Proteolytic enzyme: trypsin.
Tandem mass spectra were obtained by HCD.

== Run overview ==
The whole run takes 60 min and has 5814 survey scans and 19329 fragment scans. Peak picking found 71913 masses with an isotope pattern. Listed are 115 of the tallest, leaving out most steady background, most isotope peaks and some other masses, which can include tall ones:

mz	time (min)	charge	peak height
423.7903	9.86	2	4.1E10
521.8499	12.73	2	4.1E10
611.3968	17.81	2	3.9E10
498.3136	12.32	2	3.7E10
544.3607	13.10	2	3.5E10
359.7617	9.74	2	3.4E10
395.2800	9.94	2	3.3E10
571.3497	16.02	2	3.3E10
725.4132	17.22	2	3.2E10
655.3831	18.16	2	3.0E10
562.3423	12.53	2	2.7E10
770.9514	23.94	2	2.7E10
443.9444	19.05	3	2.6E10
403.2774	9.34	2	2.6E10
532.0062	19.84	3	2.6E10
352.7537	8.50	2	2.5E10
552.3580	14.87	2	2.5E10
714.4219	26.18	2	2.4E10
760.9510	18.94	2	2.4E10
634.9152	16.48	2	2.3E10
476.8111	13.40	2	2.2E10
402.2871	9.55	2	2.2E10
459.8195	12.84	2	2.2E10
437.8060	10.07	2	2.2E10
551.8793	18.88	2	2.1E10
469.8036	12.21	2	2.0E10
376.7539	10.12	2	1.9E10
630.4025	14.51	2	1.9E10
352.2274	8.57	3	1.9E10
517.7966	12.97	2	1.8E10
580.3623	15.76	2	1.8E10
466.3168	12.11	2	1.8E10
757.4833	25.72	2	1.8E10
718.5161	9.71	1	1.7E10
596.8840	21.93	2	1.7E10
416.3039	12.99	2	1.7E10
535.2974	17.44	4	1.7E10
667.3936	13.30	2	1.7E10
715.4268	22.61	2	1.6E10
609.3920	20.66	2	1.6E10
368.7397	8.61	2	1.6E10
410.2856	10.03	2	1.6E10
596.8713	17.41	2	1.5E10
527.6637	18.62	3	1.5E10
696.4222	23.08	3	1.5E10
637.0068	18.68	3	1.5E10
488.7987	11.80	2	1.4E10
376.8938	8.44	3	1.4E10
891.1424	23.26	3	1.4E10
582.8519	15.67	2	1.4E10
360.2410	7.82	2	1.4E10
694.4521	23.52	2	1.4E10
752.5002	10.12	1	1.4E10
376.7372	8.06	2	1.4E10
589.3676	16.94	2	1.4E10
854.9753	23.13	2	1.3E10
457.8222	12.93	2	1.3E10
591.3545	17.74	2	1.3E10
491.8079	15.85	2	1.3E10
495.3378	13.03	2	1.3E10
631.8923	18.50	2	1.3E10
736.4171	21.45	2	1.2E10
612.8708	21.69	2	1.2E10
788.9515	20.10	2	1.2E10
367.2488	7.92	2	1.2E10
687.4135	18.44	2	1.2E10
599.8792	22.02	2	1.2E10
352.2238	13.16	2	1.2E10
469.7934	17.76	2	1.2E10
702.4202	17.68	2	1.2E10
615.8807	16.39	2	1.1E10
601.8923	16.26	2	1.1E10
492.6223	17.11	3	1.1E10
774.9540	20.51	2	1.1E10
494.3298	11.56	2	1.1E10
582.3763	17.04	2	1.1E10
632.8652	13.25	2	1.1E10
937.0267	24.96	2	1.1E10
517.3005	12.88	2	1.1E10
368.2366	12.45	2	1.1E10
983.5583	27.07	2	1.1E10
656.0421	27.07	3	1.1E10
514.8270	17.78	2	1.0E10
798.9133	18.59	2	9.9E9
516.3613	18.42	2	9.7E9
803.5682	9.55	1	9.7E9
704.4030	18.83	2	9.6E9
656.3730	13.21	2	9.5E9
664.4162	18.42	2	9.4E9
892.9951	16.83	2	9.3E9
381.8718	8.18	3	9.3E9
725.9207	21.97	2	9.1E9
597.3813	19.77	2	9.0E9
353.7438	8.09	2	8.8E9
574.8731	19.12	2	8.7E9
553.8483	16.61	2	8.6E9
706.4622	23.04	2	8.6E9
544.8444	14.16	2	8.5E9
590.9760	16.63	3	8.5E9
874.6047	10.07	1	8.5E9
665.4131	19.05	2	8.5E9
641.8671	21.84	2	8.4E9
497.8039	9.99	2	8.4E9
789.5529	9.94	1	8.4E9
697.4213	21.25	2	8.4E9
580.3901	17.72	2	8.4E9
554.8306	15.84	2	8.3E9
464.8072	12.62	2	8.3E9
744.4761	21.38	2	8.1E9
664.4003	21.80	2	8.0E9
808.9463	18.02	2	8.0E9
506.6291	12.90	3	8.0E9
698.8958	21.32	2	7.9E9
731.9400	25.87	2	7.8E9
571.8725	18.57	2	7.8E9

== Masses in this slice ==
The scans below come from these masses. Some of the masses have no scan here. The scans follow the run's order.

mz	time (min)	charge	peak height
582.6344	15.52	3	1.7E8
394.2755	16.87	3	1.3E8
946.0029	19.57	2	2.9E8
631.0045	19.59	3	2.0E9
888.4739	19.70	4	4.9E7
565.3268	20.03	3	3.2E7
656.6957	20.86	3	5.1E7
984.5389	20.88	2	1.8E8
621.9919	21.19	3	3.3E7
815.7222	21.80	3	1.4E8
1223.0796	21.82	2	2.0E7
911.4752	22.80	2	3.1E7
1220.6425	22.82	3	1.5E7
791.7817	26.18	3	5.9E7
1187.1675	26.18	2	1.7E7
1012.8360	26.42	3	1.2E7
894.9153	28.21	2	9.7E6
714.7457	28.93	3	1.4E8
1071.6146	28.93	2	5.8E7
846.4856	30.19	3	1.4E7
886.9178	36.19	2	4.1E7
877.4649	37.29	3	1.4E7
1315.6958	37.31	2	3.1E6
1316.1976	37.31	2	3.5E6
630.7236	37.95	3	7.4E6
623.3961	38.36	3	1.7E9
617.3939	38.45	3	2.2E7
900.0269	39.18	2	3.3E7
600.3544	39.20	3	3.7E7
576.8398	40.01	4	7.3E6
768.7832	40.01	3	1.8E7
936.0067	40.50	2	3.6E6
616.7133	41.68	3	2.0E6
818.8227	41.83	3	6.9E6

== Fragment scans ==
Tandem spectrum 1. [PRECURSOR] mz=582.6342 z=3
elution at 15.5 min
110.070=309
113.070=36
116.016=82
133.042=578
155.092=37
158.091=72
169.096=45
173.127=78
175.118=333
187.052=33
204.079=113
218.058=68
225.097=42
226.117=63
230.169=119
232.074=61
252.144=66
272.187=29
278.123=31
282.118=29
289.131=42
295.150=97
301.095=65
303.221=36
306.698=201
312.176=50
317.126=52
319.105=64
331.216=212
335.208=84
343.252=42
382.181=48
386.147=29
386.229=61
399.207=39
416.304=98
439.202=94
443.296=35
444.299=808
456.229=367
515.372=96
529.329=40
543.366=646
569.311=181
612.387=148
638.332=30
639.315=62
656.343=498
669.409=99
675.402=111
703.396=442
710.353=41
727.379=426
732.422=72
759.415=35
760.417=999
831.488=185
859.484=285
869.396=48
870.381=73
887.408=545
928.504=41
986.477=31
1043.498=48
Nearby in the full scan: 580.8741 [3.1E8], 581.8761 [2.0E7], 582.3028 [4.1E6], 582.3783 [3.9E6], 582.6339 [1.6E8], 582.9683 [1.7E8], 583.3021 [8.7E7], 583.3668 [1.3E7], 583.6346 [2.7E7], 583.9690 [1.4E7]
Identified fragments:
- 175.118: y1+
- 312.176: y2+
- 399.207: y3+
- 456.229: y4+
- 569.311: y5+
- 656.343: y6+
- 727.379: y7+
- 887.408: y8+
- 986.477: y9+
- 1043.498: y10+
- 331.216: b1+
- 444.299: b2+
- 543.366: b3+
- 703.396: b4+
- 760.417: b5+
- 859.484: b6+
- 158.091: y1-NH3+
- 295.150: y2-NH3+
- 382.181: y3-NH3+
- 439.202: y4-NH3+
- 638.332: y6-H2O+
- 639.315: y6-NH3+
- 710.353: y7-NH3+
- 869.396: y8-H2O+
- 870.381: y8-NH3+
- 303.221: a1+
- 416.304: a2+
- 515.372: a3+
- 675.402: a4+
- 732.422: a5+
- 831.488: a6+
- 204.079: internal C[Carbamidomethyl]A-CO
- 218.058: internal C[Carbamidomethyl]G
- 225.097: internal SH
- 232.074: internal C[Carbamidomethyl]A
- 282.118: internal GSH
- 301.095: internal C[Carbamidomethyl]AS-H2O
- 317.126: internal VC[Carbamidomethyl]G
- 319.105: internal C[Carbamidomethyl]AS
- 110.070: imm. H
- 133.042: imm. C(cam)
- 230.169: intact tag
Candidate: [TMT6plex]-TLVC[Carbamidomethyl]GVC[Carbamidomethyl]ASLGSHR (near certain)

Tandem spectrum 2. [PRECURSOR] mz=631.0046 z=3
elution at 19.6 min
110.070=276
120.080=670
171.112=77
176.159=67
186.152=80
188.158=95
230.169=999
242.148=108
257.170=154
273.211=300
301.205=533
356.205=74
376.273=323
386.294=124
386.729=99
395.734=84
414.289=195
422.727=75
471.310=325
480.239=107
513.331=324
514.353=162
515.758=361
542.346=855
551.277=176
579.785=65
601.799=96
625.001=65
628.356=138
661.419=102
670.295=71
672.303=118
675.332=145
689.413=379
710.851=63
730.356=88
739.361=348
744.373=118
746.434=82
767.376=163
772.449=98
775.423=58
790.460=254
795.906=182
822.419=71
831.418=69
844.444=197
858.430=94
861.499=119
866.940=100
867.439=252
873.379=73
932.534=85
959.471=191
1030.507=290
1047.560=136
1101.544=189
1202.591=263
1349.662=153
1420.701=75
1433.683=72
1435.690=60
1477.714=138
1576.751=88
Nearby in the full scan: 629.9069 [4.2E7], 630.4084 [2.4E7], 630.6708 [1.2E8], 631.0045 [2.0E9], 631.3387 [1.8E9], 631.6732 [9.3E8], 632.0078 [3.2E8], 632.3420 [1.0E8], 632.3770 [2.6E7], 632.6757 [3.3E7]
Identified fragments:
- 376.273: y1+
- 513.331: y2+
- 257.170: y2++
- 628.356: y3+
- 775.423: y4+
- 844.444: y5+
- 422.727: y5++
- 959.471: y6+
- 480.239: y6++
- 1030.507: y7+
- 515.758: y7++
- 1101.544: y8+
- 551.277: y8++
- 1202.591: y9+
- 601.799: y9++
- 1349.662: y10+
- 675.332: y10++
- 1420.701: y11+
- 710.851: y11++
- 1477.714: y12+
- 739.361: y12++
- 795.906: y13++
- 301.205: b1+
- 414.289: b2+
- 471.310: b3+
- 542.346: b4+
- 689.413: b5+
- 790.460: b6+
- 861.499: b7+
- 932.534: b8+
- 1047.560: b9+
- 730.356: y12-H2O++
- 772.449: b6-H2O+
- 273.211: a1+
- 386.294: a2+
- 514.353: a4+
- 661.419: a5+
- 625.001: p-H2O+++
- 171.112: internal IG
- 242.148: internal IGA
- 110.070: imm. H
- 120.080: imm. F
- 230.169: intact tag
Candidate: [TMT6plex]-AIGAFTAADS[Dehydrated]FDHK[TMT6plex] (very likely)

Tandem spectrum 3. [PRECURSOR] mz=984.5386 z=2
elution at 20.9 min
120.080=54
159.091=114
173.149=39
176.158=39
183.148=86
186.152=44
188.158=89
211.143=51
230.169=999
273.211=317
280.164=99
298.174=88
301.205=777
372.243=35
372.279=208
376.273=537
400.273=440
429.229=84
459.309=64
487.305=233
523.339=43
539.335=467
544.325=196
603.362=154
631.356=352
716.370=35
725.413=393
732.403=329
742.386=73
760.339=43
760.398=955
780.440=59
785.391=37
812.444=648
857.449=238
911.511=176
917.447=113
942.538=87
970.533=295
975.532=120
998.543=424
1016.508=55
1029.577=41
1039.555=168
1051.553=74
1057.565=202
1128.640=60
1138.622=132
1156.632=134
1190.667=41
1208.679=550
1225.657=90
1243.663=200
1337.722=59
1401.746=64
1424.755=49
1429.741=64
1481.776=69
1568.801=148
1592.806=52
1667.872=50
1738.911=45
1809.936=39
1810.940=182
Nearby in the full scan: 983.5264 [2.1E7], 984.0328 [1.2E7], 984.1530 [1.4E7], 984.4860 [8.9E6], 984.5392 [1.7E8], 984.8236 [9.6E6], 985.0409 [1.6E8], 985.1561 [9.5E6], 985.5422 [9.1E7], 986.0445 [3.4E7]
Identified fragments:
- 376.273: y1+
- 539.335: y2+
- 725.413: y3+
- 812.444: y4+
- 911.511: y5+
- 998.543: y6+
- 1208.679: y8+
- 1337.722: y9+
- 1424.755: y10+
- 1481.776: y11+
- 1568.801: y12+
- 1667.872: y13+
- 301.205: b1+
- 400.273: b2+
- 487.305: b3+
- 544.325: b4+
- 631.356: b5+
- 760.398: b6+
- 857.449: b7+
- 970.533: b8+
- 1057.565: b9+
- 1156.632: b10+
- 1243.663: b11+
- 1429.741: b12+
- 1592.806: b13+
- 1190.667: y8-H2O+
- 742.386: b6-H2O+
- 1039.555: b9-H2O+
- 1138.622: b10-H2O+
- 1225.657: b11-H2O+
- 273.211: a1+
- 372.279: a2+
- 459.309: a3+
- 603.362: a5+
- 732.403: a6+
- 942.538: a8+
- 1029.577: a9+
- 1128.640: a10+
- 1401.746: a12+
- 975.532: p-H2O++
- 183.148: internal PI-CO
- 211.143: internal PI
- 280.164: internal PIS-H2O
- 298.174: internal PIS
- 159.091: imm. W
- 230.169: intact tag
Candidate: [TMT6plex]-AVSGSEPISVSWYK[TMT6plex] (near certain)

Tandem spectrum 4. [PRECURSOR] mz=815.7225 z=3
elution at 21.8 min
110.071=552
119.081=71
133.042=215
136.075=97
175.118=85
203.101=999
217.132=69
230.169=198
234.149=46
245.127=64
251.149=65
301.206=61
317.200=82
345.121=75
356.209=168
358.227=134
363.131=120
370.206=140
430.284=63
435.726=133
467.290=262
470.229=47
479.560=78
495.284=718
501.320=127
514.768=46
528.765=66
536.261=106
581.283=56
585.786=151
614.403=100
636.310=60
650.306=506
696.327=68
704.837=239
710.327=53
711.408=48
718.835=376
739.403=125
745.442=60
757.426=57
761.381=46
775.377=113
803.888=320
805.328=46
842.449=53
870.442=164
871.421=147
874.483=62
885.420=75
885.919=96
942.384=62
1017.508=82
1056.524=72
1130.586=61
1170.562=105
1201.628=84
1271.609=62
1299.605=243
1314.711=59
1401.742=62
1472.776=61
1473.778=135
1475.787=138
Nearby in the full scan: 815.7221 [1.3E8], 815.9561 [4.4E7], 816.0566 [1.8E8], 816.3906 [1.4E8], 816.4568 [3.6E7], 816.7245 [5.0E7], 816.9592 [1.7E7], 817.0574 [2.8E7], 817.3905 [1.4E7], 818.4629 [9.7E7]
Identified fragments:
- 203.101: y2+
- 363.131: y3+
- 301.206: b1+
- 358.227: b2+
- 495.284: b3+
- 739.403: b5+
- 370.206: b5++
- 870.442: b6+
- 435.726: b6++
- 1056.524: b7+
- 528.765: b7++
- 1170.562: b8+
- 585.786: b8++
- 1299.605: b9+
- 650.306: b9++
- 718.835: b10++
- 775.377: b11++
- 803.888: b12++
- 885.420: b13++
- 345.121: y3-H2O+
- 710.327: b10-NH3++
- 467.290: a3+
- 711.408: a5+
- 842.449: a6+
- 1271.609: a9+
- 217.132: internal PF-CO
- 245.127: internal PF
- 251.149: internal HL
- 805.328: internal PFMWNE
- 110.071: imm. H
- 133.042: imm. C(cam)
- 136.075: imm. Y
- 230.169: intact tag
- 885.919: b13++ iso1
Candidate: [TMT6plex]-AGHPFMWNEHLGYVLTC[Carbamidomethyl]PS (near certain)

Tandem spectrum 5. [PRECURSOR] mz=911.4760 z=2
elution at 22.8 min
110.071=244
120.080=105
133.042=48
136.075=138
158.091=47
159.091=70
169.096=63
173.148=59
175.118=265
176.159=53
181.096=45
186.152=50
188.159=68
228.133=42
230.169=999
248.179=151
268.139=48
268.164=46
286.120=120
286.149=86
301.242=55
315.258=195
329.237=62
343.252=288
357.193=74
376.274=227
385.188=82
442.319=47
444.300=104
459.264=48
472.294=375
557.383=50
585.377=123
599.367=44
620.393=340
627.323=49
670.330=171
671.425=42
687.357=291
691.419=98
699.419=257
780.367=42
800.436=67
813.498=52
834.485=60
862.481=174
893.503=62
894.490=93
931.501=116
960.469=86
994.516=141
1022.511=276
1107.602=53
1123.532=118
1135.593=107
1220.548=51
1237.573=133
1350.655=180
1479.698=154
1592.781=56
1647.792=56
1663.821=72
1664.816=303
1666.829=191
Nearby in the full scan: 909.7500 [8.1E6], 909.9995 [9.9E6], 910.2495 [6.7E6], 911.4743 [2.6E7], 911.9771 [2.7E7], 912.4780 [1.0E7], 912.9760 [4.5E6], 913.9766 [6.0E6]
Identified fragments:
- 175.118: y1+
- 459.264: y4+
- 687.357: y6+
- 800.436: y7+
- 960.469: y8+
- 1123.532: y9+
- 1237.573: y10+
- 1350.655: y11+
- 1479.698: y12+
- 343.252: b1+
- 472.294: b2+
- 585.377: b3+
- 699.419: b4+
- 862.481: b5+
- 1022.511: b6+
- 1135.593: b7+
- 158.091: y1-NH3+
- 286.149: y2-NH3+
- 670.330: y6-NH3+
- 1220.548: y10-NH3+
- 315.258: a1+
- 444.300: a2+
- 557.383: a3+
- 671.425: a4+
- 834.485: a5+
- 994.516: a6+
- 1107.602: a7+
- 228.133: internal LN
- 286.120: internal PMG
- 385.188: internal PMGV
- 133.042: imm. C(cam)
- 136.075: imm. Y
- 230.169: intact tag
Candidate: [TMT6plex]-LELNYC[Carbamidomethyl]IPMGVQR (near certain)

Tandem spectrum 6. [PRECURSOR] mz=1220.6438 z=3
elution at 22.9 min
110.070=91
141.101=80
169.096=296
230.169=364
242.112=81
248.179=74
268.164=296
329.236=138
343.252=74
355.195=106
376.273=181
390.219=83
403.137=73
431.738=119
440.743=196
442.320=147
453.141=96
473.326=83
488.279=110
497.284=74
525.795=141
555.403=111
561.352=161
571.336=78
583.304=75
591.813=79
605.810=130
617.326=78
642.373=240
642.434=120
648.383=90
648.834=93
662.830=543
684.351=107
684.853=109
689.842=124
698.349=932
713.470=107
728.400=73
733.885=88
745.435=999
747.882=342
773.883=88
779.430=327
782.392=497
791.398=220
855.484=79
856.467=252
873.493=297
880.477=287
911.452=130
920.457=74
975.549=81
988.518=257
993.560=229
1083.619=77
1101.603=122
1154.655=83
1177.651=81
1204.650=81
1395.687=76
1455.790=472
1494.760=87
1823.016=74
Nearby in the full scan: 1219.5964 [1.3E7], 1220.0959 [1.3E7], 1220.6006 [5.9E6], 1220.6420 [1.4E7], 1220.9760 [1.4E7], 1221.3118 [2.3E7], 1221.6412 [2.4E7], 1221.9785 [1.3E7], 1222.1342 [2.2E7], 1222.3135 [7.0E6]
Identified fragments:
- 376.273: y1+
- 561.352: y3+
- 648.383: y4+
- 745.435: y5+
- 873.493: y6+
- 988.518: y7+
- 1101.603: y8+
- 1455.790: y12+
- 728.400: y12++
- 343.252: b1+
- 571.336: b3+
- 642.373: b4+
- 779.430: b5+
- 390.219: b5++
- 880.477: b6+
- 440.743: b6++
- 993.560: b7+
- 497.284: b7++
- 525.795: b8++
- 605.810: b9++
- 662.830: b10++
- 1395.687: b11+
- 698.349: b11++
- 1494.760: b12+
- 747.882: b12++
- 791.398: b13++
- 855.484: y6-H2O+
- 856.467: y6-NH3+
- 431.738: b6-H2O++
- 975.549: b7-H2O+
- 488.279: b7-H2O++
- 689.842: b11-NH3++
- 782.392: b13-H2O++
- 141.101: internal AP-CO
- 169.096: internal AP
- 242.112: internal PGS
- 268.164: internal PAV
- 355.195: internal PGSL
- 403.137: internal GC[Carbamidomethyl]NA
- 583.304: internal PGSLID
- 110.070: imm. H
- 230.169: intact tag
Candidate: [TMT6plex]-INNAHTIGC[Carbamidomethyl]NAVSWAPAVVPGSLIDQPSGQK[TMT6plex] (near certain)

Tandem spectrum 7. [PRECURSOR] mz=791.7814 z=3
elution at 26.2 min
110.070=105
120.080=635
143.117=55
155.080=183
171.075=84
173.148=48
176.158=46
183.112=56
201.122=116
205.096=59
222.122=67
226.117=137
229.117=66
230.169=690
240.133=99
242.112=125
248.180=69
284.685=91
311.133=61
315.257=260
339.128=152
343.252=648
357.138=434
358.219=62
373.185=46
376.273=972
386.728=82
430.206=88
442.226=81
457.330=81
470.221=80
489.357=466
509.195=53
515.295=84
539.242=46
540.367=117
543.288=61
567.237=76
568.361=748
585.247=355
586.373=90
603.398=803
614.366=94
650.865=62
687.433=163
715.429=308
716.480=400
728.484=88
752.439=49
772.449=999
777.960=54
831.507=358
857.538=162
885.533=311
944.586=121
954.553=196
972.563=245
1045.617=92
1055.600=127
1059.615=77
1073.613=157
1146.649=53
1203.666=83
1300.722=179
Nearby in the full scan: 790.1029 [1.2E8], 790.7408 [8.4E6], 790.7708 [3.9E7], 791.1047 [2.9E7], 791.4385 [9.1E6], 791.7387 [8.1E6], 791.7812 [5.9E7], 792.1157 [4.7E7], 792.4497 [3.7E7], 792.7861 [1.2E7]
Identified fragments:
- 376.273: y1+
- 489.357: y2+
- 603.398: y3+
- 716.480: y4+
- 831.507: y5+
- 944.586: y6+
- 1059.615: y7+
- 1146.649: y8+
- 1203.666: y9+
- 1300.722: y10+
- 650.865: y10++
- 343.252: b1+
- 568.361: b3+
- 715.429: b4+
- 772.449: b5+
- 885.533: b6+
- 972.563: b7+
- 1073.613: b8+
- 586.373: y3-NH3+
- 954.553: b7-H2O+
- 1055.600: b8-H2O+
- 315.257: a1+
- 540.367: a3+
- 687.433: a4+
- 857.538: a6+
- 1045.617: a8+
- 155.080: internal PG
- 183.112: internal IS-H2O
- 201.122: internal IS
- 205.096: internal FG
- 226.117: internal PQ
- 229.117: internal DL
- 242.112: internal PGS
- 357.138: internal PGSD
- 373.185: internal PQF
- 430.206: internal PQFG
- 470.221: internal PGSDL
- 543.288: internal PQFGI
- 585.247: internal PGSDLD
- 120.080: imm. F
- 230.169: intact tag
Candidate: [TMT6plex]-LPQFGISTPGSDLDINIK[TMT6plex] (near certain)

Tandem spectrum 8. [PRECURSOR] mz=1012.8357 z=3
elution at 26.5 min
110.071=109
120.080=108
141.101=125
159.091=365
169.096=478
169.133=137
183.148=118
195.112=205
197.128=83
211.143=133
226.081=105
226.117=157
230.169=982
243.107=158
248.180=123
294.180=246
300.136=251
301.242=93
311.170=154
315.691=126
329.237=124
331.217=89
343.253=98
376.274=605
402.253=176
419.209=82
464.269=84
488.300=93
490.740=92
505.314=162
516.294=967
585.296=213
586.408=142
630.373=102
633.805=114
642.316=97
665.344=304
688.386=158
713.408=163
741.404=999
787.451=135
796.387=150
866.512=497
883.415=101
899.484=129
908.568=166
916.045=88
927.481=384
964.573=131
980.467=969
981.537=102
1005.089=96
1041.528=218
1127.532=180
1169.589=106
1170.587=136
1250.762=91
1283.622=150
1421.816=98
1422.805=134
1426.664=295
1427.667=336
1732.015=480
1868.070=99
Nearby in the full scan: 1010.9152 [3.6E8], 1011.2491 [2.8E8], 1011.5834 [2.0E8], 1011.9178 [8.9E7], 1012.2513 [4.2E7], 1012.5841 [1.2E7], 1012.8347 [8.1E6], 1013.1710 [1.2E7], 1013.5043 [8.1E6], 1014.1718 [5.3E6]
Identified fragments:
- 376.274: y1+
- 505.314: y2+
- 665.344: y3+
- 796.387: y4+
- 883.415: y5+
- 980.467: y6+
- 490.740: y6++
- 1127.532: y7+
- 1426.664: y10+
- 331.217: b1+
- 402.253: b2+
- 516.294: b3+
- 741.404: b5+
- 927.481: b6+
- 1041.528: b7+
- 1169.589: b8+
- 1283.622: b9+
- 488.300: a3+
- 713.408: a5+
- 899.484: a6+
- 141.101: internal PA-CO
- 169.096: internal PA
- 183.148: internal LP-CO
- 211.143: internal LP
- 226.117: internal PQ
- 243.107: internal NQ
- 300.136: internal PAM
- 120.080: imm. F
- 159.091: imm. W
- 230.169: intact tag
- 1170.587: b8+ iso1
- 1427.667: y10+ iso1
Candidate: [TMT6plex]-TANPQWNQNITLPAMFPSMC[Carbamidomethyl]EK[TMT6plex] (near certain)

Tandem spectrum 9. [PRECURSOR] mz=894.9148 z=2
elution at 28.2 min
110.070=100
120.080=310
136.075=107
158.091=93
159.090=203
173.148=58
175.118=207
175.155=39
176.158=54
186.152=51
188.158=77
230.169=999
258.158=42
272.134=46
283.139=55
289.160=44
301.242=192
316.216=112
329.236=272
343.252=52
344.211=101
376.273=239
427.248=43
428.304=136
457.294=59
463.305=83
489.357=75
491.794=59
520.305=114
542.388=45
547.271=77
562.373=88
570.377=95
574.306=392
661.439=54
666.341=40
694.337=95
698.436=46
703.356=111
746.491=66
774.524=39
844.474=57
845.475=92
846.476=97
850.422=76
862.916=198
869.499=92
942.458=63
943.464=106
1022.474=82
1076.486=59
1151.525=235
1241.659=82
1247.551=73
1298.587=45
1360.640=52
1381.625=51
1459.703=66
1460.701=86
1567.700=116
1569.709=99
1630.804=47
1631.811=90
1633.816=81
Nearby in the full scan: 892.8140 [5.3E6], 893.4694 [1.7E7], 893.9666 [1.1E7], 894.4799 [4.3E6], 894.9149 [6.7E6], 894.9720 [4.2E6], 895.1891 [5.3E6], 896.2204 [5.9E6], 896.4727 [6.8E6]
Identified fragments:
- 175.118: y1+
- 289.160: y3+
- 574.306: y5+
- 1022.474: y8+
- 1151.525: y9+
- 1298.587: y10+
- 344.211: b1+
- 158.091: y1-NH3+
- 272.134: y3-NH3+
- 1381.625: y11-CH4SO+
- 427.248: b2-CH4SO+
- 703.356: b4-CH4SO+
- 850.422: b5-CH4SO+
- 316.216: a1+
- 862.916: p-CH4SO++
- 120.080: imm. F
- 159.090: imm. W
- 230.169: intact tag
Candidate: [TMT6plex]-NM[Oxidation]FEFWDWVGGR (near certain)

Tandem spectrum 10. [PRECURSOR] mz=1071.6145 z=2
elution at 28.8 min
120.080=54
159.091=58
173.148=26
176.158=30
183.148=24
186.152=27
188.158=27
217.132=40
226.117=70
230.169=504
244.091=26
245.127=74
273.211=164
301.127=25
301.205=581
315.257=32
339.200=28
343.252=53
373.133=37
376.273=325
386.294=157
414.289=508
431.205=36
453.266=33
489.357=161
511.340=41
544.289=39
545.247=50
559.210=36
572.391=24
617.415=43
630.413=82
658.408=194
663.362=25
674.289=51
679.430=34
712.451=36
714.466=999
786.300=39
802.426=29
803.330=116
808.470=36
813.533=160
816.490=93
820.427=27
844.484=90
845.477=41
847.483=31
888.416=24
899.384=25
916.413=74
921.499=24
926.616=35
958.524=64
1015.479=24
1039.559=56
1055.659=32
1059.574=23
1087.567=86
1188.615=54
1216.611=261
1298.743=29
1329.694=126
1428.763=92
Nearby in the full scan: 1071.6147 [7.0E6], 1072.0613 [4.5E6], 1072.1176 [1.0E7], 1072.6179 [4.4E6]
Identified fragments:
- 376.273: y1+
- 489.357: y2+
- 617.415: y3+
- 714.466: y4+
- 813.533: y5+
- 926.616: y6+
- 1055.659: y7+
- 1298.743: y9+
- 301.205: b1+
- 414.289: b2+
- 511.340: b3+
- 658.408: b4+
- 844.484: b5+
- 958.524: b6+
- 1087.567: b7+
- 1216.611: b8+
- 1329.694: b9+
- 1428.763: b10+
- 273.211: a1+
- 386.294: a2+
- 630.413: a4+
- 816.490: a5+
- 1059.574: a7+
- 1188.615: a8+
- 217.132: internal PF-CO
- 226.117: internal PQ
- 244.091: internal NE
- 245.127: internal PF
- 301.127: internal WN
- 339.200: internal PQI
- 373.133: internal NEE
- 431.205: internal PFW
- 544.289: internal LPFW
- 545.247: internal PFWN
- 559.210: internal WNEE
- 674.289: internal PFWNE
- 803.330: internal PFWNEE
- 120.080: imm. F
- 159.091: imm. W
- 230.169: intact tag
Candidate: [TMT6plex]-ALPFWNEEIVPQIK[TMT6plex] (near certain)

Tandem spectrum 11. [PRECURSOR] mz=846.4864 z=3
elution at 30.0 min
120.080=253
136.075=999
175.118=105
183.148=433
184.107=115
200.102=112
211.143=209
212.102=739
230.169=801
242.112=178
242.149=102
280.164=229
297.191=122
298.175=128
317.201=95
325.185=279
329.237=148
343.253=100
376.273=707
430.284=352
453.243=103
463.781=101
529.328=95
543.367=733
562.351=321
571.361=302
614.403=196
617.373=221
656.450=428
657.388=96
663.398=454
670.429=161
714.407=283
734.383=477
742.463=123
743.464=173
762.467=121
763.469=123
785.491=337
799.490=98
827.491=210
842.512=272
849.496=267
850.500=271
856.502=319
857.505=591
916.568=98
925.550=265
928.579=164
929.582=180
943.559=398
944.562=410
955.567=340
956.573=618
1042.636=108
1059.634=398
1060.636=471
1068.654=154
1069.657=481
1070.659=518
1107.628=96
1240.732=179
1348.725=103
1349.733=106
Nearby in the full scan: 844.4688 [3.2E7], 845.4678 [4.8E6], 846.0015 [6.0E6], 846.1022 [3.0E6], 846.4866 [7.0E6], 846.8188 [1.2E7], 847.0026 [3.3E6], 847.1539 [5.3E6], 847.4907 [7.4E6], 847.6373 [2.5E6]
Identified fragments:
- 376.273: y1+
- 562.351: y2+
- 663.398: y3+
- 762.467: y4+
- 849.496: y5+
- 1059.634: y7+
- 317.201: b1+
- 430.284: b2+
- 543.367: b3+
- 656.450: b4+
- 785.491: b5+
- 842.512: b6+
- 943.559: b7+
- 944.562: y6-H2O+
- 657.388: y10-NH3++
- 925.550: b7-H2O+
- 280.164: internal PIS-H2O
- 298.175: internal PIS
- 136.075: imm. Y
- 230.169: intact tag
- 850.500: y5+ iso1
- 1060.636: y7+ iso1
Candidate: [TMT6plex]-SIILEGTYTGTLPISVTWK[TMT6plex] (near certain)

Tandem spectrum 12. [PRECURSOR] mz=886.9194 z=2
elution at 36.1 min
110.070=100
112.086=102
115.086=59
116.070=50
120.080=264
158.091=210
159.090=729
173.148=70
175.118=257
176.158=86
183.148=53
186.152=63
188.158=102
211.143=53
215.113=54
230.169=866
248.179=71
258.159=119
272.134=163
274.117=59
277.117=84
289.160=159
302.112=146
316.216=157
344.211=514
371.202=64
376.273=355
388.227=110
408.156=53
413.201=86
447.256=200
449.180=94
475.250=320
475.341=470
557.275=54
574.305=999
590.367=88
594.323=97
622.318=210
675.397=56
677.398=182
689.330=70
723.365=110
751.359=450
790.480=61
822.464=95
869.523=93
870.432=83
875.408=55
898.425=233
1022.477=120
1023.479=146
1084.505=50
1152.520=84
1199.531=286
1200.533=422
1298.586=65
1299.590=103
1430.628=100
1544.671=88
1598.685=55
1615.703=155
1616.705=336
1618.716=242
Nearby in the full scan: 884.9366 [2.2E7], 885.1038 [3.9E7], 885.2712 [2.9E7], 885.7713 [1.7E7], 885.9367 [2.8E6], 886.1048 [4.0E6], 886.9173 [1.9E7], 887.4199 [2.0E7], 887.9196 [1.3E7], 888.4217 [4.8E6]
Against scan 9, the neutral mass is about 15.99 Da lighter. Shared peaks include scan 9's b1+, y1+, y3+, y5+, y8+ and y10+.
Identified fragments:
- 175.118: y1+
- 289.160: y3+
- 388.227: y4+
- 574.305: y5+
- 689.330: y6+
- 875.408: y7+
- 1022.477: y8+
- 1298.586: y10+
- 344.211: b1+
- 475.250: b2+
- 622.318: b3+
- 751.359: b4+
- 898.425: b5+
- 1084.505: b6+
- 1199.531: b7+
- 158.091: y1-NH3+
- 215.113: y2-NH3+
- 272.134: y3-NH3+
- 371.202: y4-NH3+
- 557.275: y5-NH3+
- 316.216: a1+
- 447.256: a2+
- 594.323: a3+
- 723.365: a4+
- 870.432: a5+
- 274.117: internal WD-CO
- 277.117: internal FE
- 302.112: internal WD
- 408.156: internal MFE
- 449.180: internal FWD
- 112.086: imm. R-NH3
- 120.080: imm. F
- 159.090: imm. W
- 230.169: intact tag
- 1023.479: y8+ iso1
- 1200.533: b7+ iso1
- 1299.590: y10+ iso1
Candidate: [TMT6plex]-NMFEFWDWVGGR (near certain)

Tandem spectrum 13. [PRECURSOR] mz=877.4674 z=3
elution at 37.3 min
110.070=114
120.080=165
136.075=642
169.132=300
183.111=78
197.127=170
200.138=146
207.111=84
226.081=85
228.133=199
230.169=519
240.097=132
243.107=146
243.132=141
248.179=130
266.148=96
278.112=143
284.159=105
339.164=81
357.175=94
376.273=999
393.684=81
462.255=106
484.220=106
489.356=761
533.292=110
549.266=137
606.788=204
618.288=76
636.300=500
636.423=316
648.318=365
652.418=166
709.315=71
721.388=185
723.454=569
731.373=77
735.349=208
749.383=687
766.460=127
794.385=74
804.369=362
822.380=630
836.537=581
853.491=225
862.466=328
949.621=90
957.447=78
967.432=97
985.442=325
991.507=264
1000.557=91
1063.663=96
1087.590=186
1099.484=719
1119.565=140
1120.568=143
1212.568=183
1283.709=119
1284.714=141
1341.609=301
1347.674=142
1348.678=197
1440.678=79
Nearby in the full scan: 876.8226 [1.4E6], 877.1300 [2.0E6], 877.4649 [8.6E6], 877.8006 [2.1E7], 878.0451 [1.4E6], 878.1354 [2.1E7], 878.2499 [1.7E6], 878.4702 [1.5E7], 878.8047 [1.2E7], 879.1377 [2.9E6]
Identified fragments:
- 376.273: y1+
- 489.356: y2+
- 652.418: y3+
- 766.460: y4+
- 853.491: y5+
- 1000.557: y6+
- 1087.590: y7+
- 1283.709: y9+
- 549.266: b3+
- 636.300: b4+
- 749.383: b5+
- 862.466: b6+
- 991.507: b7+
- 1119.565: b8+
- 1347.674: b10+
- 618.288: b4-H2O+
- 731.373: b5-H2O+
- 721.388: a5+
- 266.148: internal PVS-H2O
- 284.159: internal PVS
- 357.175: internal QLD
- 120.080: imm. F
- 136.075: imm. Y
- 230.169: intact tag
- 1120.568: b8+ iso1
- 1284.714: y9+ iso1
- 1348.678: b10+ iso1
Candidate: [TMT6plex]-MGMSIIEQLDPVSFSNYLK[TMT6plex] (near certain)

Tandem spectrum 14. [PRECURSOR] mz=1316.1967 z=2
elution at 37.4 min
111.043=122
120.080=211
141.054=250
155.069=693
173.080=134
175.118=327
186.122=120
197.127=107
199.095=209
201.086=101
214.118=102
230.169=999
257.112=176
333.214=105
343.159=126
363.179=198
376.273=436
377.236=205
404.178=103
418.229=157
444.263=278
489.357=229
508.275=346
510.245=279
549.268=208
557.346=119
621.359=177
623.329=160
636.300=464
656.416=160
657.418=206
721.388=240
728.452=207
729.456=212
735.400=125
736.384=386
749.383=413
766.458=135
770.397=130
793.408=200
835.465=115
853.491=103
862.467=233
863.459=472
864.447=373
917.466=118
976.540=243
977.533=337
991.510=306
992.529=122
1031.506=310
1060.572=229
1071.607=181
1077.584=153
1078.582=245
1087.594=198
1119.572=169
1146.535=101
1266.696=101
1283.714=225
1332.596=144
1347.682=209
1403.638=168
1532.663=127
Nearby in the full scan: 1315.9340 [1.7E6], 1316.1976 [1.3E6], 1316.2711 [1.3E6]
Identified fragments:
- 376.273: y1+
- 489.357: y2+
- 766.458: y4+
- 853.491: y5+
- 1087.594: y7+
- 1283.714: y9+
- 418.229: b2+
- 549.268: b3+
- 636.300: b4+
- 749.383: b5+
- 862.467: b6+
- 991.510: b7+
- 1119.572: b8+
- 1347.682: b10+
- 1266.696: y9-NH3+
- 333.214: a1+
- 721.388: a5+
- 120.080: imm. F
- 230.169: intact tag
Candidate: [TMT6plex]-MGMSIIEQLDPVSFSNYLK[TMT6plex] via the M+1 peak (near certain)

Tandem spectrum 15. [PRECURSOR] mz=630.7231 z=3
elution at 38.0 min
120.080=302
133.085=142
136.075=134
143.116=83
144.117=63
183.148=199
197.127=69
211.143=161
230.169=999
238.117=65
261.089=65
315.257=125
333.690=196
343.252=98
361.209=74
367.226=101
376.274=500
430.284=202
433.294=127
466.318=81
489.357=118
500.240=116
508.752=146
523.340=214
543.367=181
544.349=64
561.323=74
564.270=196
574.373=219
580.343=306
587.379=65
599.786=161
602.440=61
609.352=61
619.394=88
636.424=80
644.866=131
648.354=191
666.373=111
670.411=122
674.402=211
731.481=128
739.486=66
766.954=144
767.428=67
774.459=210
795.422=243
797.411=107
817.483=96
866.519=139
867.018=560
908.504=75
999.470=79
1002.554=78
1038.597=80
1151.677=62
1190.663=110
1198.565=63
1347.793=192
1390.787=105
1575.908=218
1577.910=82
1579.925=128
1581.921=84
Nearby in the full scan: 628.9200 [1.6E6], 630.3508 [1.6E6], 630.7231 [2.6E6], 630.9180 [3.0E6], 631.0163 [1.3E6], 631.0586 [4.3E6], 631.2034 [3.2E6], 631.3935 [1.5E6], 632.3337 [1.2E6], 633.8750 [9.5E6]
Identified fragments:
- 376.274: y1+
- 489.357: y2+
- 602.440: y3+
- 731.481: y4+
- 1038.597: y7+
- 1151.677: y8+
- 1347.793: y10+
- 674.402: y10++
- 774.459: y12++
- 343.252: b1+
- 430.284: b2+
- 543.367: b3+
- 739.486: b5+
- 315.257: a1+
- 230.169: intact tag
Candidate: [TMT6plex]-ISLPVIGLDELLK[TMT6plex] and a sodium ion in place of a proton (+21.982 Da), position not fixed by the fragments (toss-up); or [TMT6plex]-ISLPVIGLDEILK[TMT6plex] and a sodium ion in place of a proton (+21.982 Da), position not fixed by the fragments (toss-up)
Leucine and isoleucine cannot be told apart here.

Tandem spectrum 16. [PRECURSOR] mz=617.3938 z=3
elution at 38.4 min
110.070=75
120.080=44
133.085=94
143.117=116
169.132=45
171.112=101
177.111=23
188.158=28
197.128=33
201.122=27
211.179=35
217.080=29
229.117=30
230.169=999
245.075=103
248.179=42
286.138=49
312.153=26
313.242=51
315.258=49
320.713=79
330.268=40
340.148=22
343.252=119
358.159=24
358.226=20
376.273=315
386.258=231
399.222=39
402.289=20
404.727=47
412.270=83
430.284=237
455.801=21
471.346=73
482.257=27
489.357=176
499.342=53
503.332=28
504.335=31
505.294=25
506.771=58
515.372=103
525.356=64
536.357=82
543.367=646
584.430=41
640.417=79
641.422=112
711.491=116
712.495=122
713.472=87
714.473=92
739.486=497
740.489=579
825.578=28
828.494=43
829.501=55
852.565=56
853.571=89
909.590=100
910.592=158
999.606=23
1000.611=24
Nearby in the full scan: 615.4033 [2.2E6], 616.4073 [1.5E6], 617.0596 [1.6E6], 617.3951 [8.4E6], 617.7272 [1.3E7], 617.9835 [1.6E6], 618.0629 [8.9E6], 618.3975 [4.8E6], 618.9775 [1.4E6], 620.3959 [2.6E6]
Identified fragments:
- 376.273: y1+
- 489.357: y2+
- 713.472: y4+
- 828.494: y5+
- 343.252: b1+
- 430.284: b2+
- 543.367: b3+
- 640.417: b4+
- 739.486: b5+
- 852.565: b6+
- 909.590: b7+
- 471.346: y2-H2O+
- 584.430: y3-H2O+
- 412.270: b2-H2O+
- 525.356: b3-H2O+
- 315.258: a1+
- 402.289: a2+
- 515.372: a3+
- 711.491: a5+
- 286.138: internal GLD
- 340.148: internal LDE[Dehydrated]
- 399.222: internal IGLD
- 230.169: intact tag
Candidate: [TMT6plex]-ISLPVIGLDE[Dehydrated]LLK[TMT6plex] (long shot); or [TMT6plex]-ISLPVIGLDE[Dehydrated]ILK[TMT6plex] (long shot); or [TMT6plex]-ISLPVIGLD[Dehydrated]ELLK[TMT6plex] (long shot)

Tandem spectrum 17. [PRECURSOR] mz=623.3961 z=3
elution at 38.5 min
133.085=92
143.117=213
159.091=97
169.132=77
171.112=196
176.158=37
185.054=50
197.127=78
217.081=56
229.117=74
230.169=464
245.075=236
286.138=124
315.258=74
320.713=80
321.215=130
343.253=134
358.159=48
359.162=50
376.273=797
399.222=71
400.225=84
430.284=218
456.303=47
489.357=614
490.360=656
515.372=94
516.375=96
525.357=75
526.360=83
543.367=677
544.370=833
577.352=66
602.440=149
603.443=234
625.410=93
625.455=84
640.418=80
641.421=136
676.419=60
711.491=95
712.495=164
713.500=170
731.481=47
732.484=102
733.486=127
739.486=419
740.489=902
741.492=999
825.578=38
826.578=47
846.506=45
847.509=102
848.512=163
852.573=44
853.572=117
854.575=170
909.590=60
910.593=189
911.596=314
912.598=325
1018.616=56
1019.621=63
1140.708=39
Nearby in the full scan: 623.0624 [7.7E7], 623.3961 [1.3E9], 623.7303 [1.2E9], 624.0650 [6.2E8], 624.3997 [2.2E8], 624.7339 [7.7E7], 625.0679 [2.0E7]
Identified fragments:
- 376.273: y1+
- 489.357: y2+
- 602.440: y3+
- 731.481: y4+
- 846.506: y5+
- 343.253: b1+
- 430.284: b2+
- 543.367: b3+
- 640.418: b4+
- 739.486: b5+
- 852.573: b6+
- 909.590: b7+
- 525.357: b3-H2O+
- 315.258: a1+
- 515.372: a3+
- 711.491: a5+
- 286.138: internal GLD
- 358.159: internal LDE
- 399.222: internal IGLD
- 230.169: intact tag
Candidate: [TMT6plex]-ISLPVIGLDELLK[TMT6plex] (toss-up); or [TMT6plex]-ISLPVIGLDEILK[TMT6plex] (toss-up)
Leucine and isoleucine cannot be told apart here.

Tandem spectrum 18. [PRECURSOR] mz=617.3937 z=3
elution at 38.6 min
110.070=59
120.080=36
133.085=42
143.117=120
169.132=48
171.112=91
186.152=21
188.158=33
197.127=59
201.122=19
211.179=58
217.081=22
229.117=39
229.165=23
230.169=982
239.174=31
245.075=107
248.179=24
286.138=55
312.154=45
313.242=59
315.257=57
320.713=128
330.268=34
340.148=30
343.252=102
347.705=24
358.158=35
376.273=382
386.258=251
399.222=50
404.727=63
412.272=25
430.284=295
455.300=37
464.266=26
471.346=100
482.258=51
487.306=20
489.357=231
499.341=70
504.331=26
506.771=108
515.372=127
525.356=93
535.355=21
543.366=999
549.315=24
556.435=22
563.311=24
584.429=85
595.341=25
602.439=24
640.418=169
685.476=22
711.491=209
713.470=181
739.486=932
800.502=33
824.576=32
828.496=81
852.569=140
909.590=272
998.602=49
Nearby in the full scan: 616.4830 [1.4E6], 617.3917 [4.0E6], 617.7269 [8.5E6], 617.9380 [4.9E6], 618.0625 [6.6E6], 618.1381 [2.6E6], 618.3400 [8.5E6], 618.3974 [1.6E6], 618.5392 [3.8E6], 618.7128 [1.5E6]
Identified fragments:
- 376.273: y1+
- 489.357: y2+
- 602.439: y3+
- 713.470: y4+
- 828.496: y5+
- 998.602: y7+
- 343.252: b1+
- 430.284: b2+
- 543.366: b3+
- 640.418: b4+
- 739.486: b5+
- 852.569: b6+
- 909.590: b7+
- 471.346: y2-H2O+
- 584.429: y3-H2O+
- 412.272: b2-H2O+
- 525.356: b3-H2O+
- 315.257: a1+
- 515.372: a3+
- 711.491: a5+
- 824.576: a6+
- 143.117: internal IG-CO
- 169.132: internal PV-CO
- 171.112: internal IG
- 197.127: internal PV
- 201.122: internal SL
- 229.117: internal LD
- 286.138: internal GLD
- 340.148: internal LDE[Dehydrated]
- 399.222: internal IGLD
- 595.341: internal PVIGLD
- 230.169: intact tag
Candidate: [TMT6plex]-ISLPVIGLDE[Dehydrated]LLK[TMT6plex] (toss-up); or [TMT6plex]-ISLPVIGLDE[Dehydrated]ILK[TMT6plex] (toss-up)
Leucine and isoleucine cannot be told apart here.

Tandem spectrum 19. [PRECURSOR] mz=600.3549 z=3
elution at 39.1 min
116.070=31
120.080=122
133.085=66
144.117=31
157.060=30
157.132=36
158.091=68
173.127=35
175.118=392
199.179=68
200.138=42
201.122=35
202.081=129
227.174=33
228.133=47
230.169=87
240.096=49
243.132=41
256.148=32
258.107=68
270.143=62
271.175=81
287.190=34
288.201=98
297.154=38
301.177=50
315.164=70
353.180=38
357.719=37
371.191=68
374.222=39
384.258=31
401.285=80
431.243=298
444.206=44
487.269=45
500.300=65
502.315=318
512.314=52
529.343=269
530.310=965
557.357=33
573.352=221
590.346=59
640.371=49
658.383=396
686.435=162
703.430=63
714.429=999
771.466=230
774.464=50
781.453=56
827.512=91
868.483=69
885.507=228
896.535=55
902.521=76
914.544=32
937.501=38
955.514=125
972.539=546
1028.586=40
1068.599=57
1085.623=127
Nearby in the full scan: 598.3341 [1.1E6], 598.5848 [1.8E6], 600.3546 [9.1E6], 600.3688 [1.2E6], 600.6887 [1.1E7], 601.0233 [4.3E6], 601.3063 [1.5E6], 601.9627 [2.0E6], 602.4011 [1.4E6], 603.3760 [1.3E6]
Identified fragments:
- 175.118: y1+
- 288.201: y2+
- 401.285: y3+
- 529.343: y4+
- 658.383: y5+
- 771.466: y6+
- 885.507: y7+
- 972.539: y8+
- 1085.623: y9+
- 287.190: b1+
- 374.222: b2+
- 431.243: b3+
- 530.310: b4+
- 714.429: b6+
- 827.512: b7+
- 914.544: b8+
- 1028.586: b9+
- 158.091: y1-NH3+
- 271.175: y2-NH3+
- 384.258: y3-NH3+
- 512.314: y4-NH3+
- 640.371: y5-H2O+
- 868.483: y7-NH3+
- 955.514: y8-NH3+
- 1068.599: y9-NH3+
- 896.535: b8-H2O+
- 502.315: a4+
- 686.435: a6+
- 173.127: internal LS-CO
- 199.179: internal LL-CO
- 200.138: internal NL-CO
- 201.122: internal LS
- 202.081: internal SN
- 227.174: internal LL
- 228.133: internal NL
- 240.096: internal EQ-H2O
- 243.132: internal LE
- 258.107: internal EQ
- 297.154: internal LSN-H2O
- 315.164: internal LSN
- 353.180: internal LEQ-H2O
- 371.191: internal LEQ
- 444.206: internal SNLE
- 230.169: intact tag
Candidate: [TMT6plex]-GSGVALLSNLEQLLR (near certain)

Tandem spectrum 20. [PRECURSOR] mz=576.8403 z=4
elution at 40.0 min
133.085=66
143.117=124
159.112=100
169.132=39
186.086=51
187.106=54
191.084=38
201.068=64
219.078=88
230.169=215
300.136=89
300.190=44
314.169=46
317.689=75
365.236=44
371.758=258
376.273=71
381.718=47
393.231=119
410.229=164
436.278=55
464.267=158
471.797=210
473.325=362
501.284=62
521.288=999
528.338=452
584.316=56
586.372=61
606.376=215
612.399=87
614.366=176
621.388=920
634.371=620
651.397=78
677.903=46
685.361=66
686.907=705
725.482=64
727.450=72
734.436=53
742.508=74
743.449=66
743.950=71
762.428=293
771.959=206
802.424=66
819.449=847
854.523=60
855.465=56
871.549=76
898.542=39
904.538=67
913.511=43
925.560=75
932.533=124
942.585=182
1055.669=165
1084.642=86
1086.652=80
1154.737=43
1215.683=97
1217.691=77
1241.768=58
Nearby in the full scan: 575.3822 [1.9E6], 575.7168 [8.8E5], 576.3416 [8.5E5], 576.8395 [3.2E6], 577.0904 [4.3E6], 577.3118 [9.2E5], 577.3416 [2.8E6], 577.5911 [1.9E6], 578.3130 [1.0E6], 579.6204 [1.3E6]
Identified fragments:
- 376.273: y1+
- 473.325: y2+
- 742.508: y4+
- 371.758: y4++
- 871.549: y5+
- 436.278: y5++
- 942.585: y6+
- 471.797: y6++
- 1055.669: y7+
- 528.338: y7++
- 1154.737: y8+
- 1241.768: y9+
- 621.388: y9++
- 686.907: y10++
- 743.449: y11++
- 771.959: y12++
- 614.366: y15+++
- 393.231: b1+
- 464.267: b2+
- 521.288: b3+
- 634.371: b4+
- 762.428: b5+
- 819.449: b6+
- 932.533: b7+
- 612.399: y3-NH3+
- 725.482: y4-NH3+
- 854.523: y5-NH3+
- 925.560: y6-NH3+
- 677.903: y10-H2O++
- 802.424: b6-NH3+
- 365.236: a1+
- 606.376: a4+
- 734.436: a5+
- 904.538: a7+
- 159.112: internal SV-CO
- 186.086: internal QG
- 187.106: internal SV
- 191.084: internal MS-CO
- 201.068: internal MS-H2O
- 219.078: internal MS
- 300.190: internal SVL
- 314.169: internal LAE
- 230.169: intact tag
- 743.950: y11++ iso1
Candidate: [TMT6plex]-YAGLQGLMSVLAEIRPK[TMT6plex] (near certain)

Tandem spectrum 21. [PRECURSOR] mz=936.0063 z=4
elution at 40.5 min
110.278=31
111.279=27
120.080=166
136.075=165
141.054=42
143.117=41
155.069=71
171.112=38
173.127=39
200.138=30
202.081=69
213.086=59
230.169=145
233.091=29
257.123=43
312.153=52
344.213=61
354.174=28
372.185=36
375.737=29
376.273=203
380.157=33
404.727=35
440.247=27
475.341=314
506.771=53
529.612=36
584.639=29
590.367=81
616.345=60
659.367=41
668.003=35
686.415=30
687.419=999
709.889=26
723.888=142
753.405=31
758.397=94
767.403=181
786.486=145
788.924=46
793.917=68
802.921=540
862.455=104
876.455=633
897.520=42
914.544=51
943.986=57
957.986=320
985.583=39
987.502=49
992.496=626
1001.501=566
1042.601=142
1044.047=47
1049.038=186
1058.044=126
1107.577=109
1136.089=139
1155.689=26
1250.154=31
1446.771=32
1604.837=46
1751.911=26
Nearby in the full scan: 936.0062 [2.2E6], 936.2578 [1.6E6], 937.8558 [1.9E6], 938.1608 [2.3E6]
Identified fragments:
- 376.273: y1+
- 475.341: y2+
- 590.367: y3+
- 687.419: y4+
- 344.213: y4++
- 786.486: y5+
- 914.544: y6+
- 985.583: y7+
- 1042.601: y8+
- 1155.689: y9+
- 616.345: b4+
- 659.367: b10++
- 1446.771: b11+
- 723.888: b11++
- 767.403: b12++
- 1604.837: b13+
- 802.921: b13++
- 1751.911: b14+
- 876.455: b14++
- 957.986: b15++
- 1001.501: b16++
- 1058.044: b17++
- 1107.577: b18++
- 1136.089: b19++
- 897.520: y6-NH3+
- 758.397: b12-H2O++
- 793.917: b13-H2O++
- 992.496: b16-H2O++
- 1049.038: b17-H2O++
- 143.117: internal GL-CO
- 171.112: internal GL
- 202.081: internal NS
- 213.086: internal PD
- 257.123: internal GAQ
- 312.153: internal VPD
- 372.185: internal GLNS
- 120.080: imm. F
- 136.075: imm. Y
- 230.169: intact tag
Candidate: [TMT6plex]-ASLDRPFTSLESAFYSIVGLNSLGAQVPDVK[TMT6plex] via the M+1 peak (very likely); or [TMT6plex]-ASLDRPFTSLESAFYSIVGLN[Deamidated]SLGAQVPDVK[TMT6plex] (long shot)
The extra dalton could be deamidation or an isotope peak.

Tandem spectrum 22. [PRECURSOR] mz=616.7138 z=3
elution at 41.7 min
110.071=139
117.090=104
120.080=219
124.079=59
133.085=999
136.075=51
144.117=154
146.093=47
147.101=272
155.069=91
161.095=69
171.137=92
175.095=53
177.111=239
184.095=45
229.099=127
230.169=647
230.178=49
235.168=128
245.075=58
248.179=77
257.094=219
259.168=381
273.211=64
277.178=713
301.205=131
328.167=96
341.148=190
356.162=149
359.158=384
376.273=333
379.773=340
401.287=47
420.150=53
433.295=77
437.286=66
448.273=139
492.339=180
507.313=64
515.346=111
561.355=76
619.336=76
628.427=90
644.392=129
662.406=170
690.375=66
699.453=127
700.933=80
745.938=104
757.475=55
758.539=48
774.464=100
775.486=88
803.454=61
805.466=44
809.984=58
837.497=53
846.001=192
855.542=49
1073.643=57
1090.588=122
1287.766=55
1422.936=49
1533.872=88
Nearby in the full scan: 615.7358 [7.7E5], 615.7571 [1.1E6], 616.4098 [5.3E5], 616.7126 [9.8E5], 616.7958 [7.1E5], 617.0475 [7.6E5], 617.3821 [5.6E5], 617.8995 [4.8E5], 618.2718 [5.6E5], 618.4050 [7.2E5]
Identified fragments:
- 376.273: y1+
- 758.539: y4+
- 379.773: y4++
- 437.286: y5++
- 1073.643: y7+
- 1287.766: y9+
- 644.392: y9++
- 700.933: y10++
- 774.464: y11++
- 301.205: b1+
- 448.273: b2+
- 561.355: b3+
- 662.406: b4+
- 775.486: b5+
- 1090.588: b8+
- 515.346: y2-NH3+
- 628.427: y3-NH3+
- 757.475: b5-H2O+
- 273.211: a1+
- 120.080: imm. F
- 230.169: intact tag
Candidate: [TMT6plex]-AFLTLAEDILRK[TMT6plex] (near certain)

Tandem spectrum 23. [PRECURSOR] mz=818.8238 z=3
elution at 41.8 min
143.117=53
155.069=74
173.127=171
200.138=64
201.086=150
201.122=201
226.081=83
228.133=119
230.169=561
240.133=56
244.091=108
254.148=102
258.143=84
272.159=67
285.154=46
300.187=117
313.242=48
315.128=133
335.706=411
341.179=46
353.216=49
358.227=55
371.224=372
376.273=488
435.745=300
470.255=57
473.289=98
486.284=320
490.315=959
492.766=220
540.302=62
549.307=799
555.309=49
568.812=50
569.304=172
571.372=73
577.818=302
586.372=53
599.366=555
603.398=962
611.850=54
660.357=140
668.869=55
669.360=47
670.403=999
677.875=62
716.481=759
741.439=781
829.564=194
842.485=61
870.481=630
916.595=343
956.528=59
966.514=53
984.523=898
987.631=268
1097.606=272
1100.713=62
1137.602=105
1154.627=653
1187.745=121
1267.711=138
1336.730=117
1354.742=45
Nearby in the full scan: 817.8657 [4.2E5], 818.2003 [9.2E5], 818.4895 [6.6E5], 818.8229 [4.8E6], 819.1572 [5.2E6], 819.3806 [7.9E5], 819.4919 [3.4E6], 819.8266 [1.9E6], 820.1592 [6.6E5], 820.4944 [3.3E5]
Identified fragments:
- 376.273: y1+
- 490.315: y2+
- 603.398: y3+
- 716.481: y4+
- 829.564: y5+
- 916.595: y6+
- 987.631: y7+
- 1100.713: y8+
- 1187.745: y9+
- 358.227: b2+
- 486.284: b3+
- 599.366: b4+
- 670.403: b5+
- 741.439: b6+
- 870.481: b7+
- 984.523: b8+
- 1097.606: b9+
- 1154.627: b10+
- 1267.711: b11+
- 1354.742: b12+
- 473.289: y2-NH3+
- 586.372: y3-NH3+
- 966.514: b8-H2O+
- 1137.602: b10-NH3+
- 1336.730: b12-H2O+
- 571.372: a4+
- 842.485: a7+
- 956.528: a8+
- 173.127: internal IS-CO
- 200.138: internal NL-CO
- 201.086: internal AE
- 201.122: internal IS
- 226.081: internal EN-H2O
- 228.133: internal NL
- 240.133: internal GIS-H2O
- 244.091: internal EN
- 254.148: internal SLA-H2O
- 258.143: internal GIS
- 272.159: internal SLA
- 285.154: internal NLG
- 315.128: internal AEN
- 371.224: internal LGIS
- 230.169: intact tag
Candidate: [TMT6plex]-GAQLAAENLGISLASLLLNK[TMT6plex] (near certain)

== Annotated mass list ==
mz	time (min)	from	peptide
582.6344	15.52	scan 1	[TMT6plex]-TLVC[Carbamidomethyl]GVC[Carbamidomethyl]ASLGSHR
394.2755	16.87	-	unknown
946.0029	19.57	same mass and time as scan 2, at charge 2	[TMT6plex]-AIGAFTAADS[Dehydrated]FDHK[TMT6plex]
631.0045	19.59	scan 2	[TMT6plex]-AIGAFTAADS[Dehydrated]FDHK[TMT6plex]
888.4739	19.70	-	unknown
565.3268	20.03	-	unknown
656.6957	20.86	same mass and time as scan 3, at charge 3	[TMT6plex]-AVSGSEPISVSWYK[TMT6plex]
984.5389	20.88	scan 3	[TMT6plex]-AVSGSEPISVSWYK[TMT6plex]
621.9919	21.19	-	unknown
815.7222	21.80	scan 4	[TMT6plex]-AGHPFMWNEHLGYVLTC[Carbamidomethyl]PS
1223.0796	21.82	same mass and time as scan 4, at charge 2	[TMT6plex]-AGHPFMWNEHLGYVLTC[Carbamidomethyl]PS
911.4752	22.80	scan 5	[TMT6plex]-LELNYC[Carbamidomethyl]IPMGVQR
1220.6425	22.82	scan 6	[TMT6plex]-INNAHTIGC[Carbamidomethyl]NAVSWAPAVVPGSLIDQPSGQK[TMT6plex]
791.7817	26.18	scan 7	[TMT6plex]-LPQFGISTPGSDLDINIK[TMT6plex]
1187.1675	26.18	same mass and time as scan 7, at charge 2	[TMT6plex]-LPQFGISTPGSDLDINIK[TMT6plex]
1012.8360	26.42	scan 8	[TMT6plex]-TANPQWNQNITLPAMFPSMC[Carbamidomethyl]EK[TMT6plex]
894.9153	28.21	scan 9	[TMT6plex]-NM[Oxidation]FEFWDWVGGR
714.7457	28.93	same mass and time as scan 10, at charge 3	[TMT6plex]-ALPFWNEEIVPQIK[TMT6plex]
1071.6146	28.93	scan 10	[TMT6plex]-ALPFWNEEIVPQIK[TMT6plex]
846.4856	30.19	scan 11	[TMT6plex]-SIILEGTYTGTLPISVTWK[TMT6plex]
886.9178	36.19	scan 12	[TMT6plex]-NMFEFWDWVGGR
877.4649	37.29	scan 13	[TMT6plex]-MGMSIIEQLDPVSFSNYLK[TMT6plex]
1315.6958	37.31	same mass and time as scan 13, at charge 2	[TMT6plex]-MGMSIIEQLDPVSFSNYLK[TMT6plex]
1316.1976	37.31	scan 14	[TMT6plex]-MGMSIIEQLDPVSFSNYLK[TMT6plex] via the M+1 peak
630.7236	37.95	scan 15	[TMT6plex]-ISLPVIGLDELLK[TMT6plex] plus a sodium ion in place of a proton (+21.982 Da), site not determined (I or L uncertain)
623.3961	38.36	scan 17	[TMT6plex]-ISLPVIGLDELLK[TMT6plex] (I or L uncertain)
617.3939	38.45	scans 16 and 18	[TMT6plex]-ISLPVIGLDE[Dehydrated]LLK[TMT6plex] (I or L uncertain)
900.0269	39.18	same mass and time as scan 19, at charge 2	[TMT6plex]-GSGVALLSNLEQLLR
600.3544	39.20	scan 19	[TMT6plex]-GSGVALLSNLEQLLR
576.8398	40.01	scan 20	[TMT6plex]-YAGLQGLMSVLAEIRPK[TMT6plex]
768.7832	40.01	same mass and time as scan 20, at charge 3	[TMT6plex]-YAGLQGLMSVLAEIRPK[TMT6plex]
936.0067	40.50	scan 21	[TMT6plex]-ASLDRPFTSLESAFYSIVGLNSLGAQVPDVK[TMT6plex] via the M+1 peak
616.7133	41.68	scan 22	[TMT6plex]-AFLTLAEDILRK[TMT6plex]
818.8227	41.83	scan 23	[TMT6plex]-GAQLAAENLGISLASLLLNK[TMT6plex]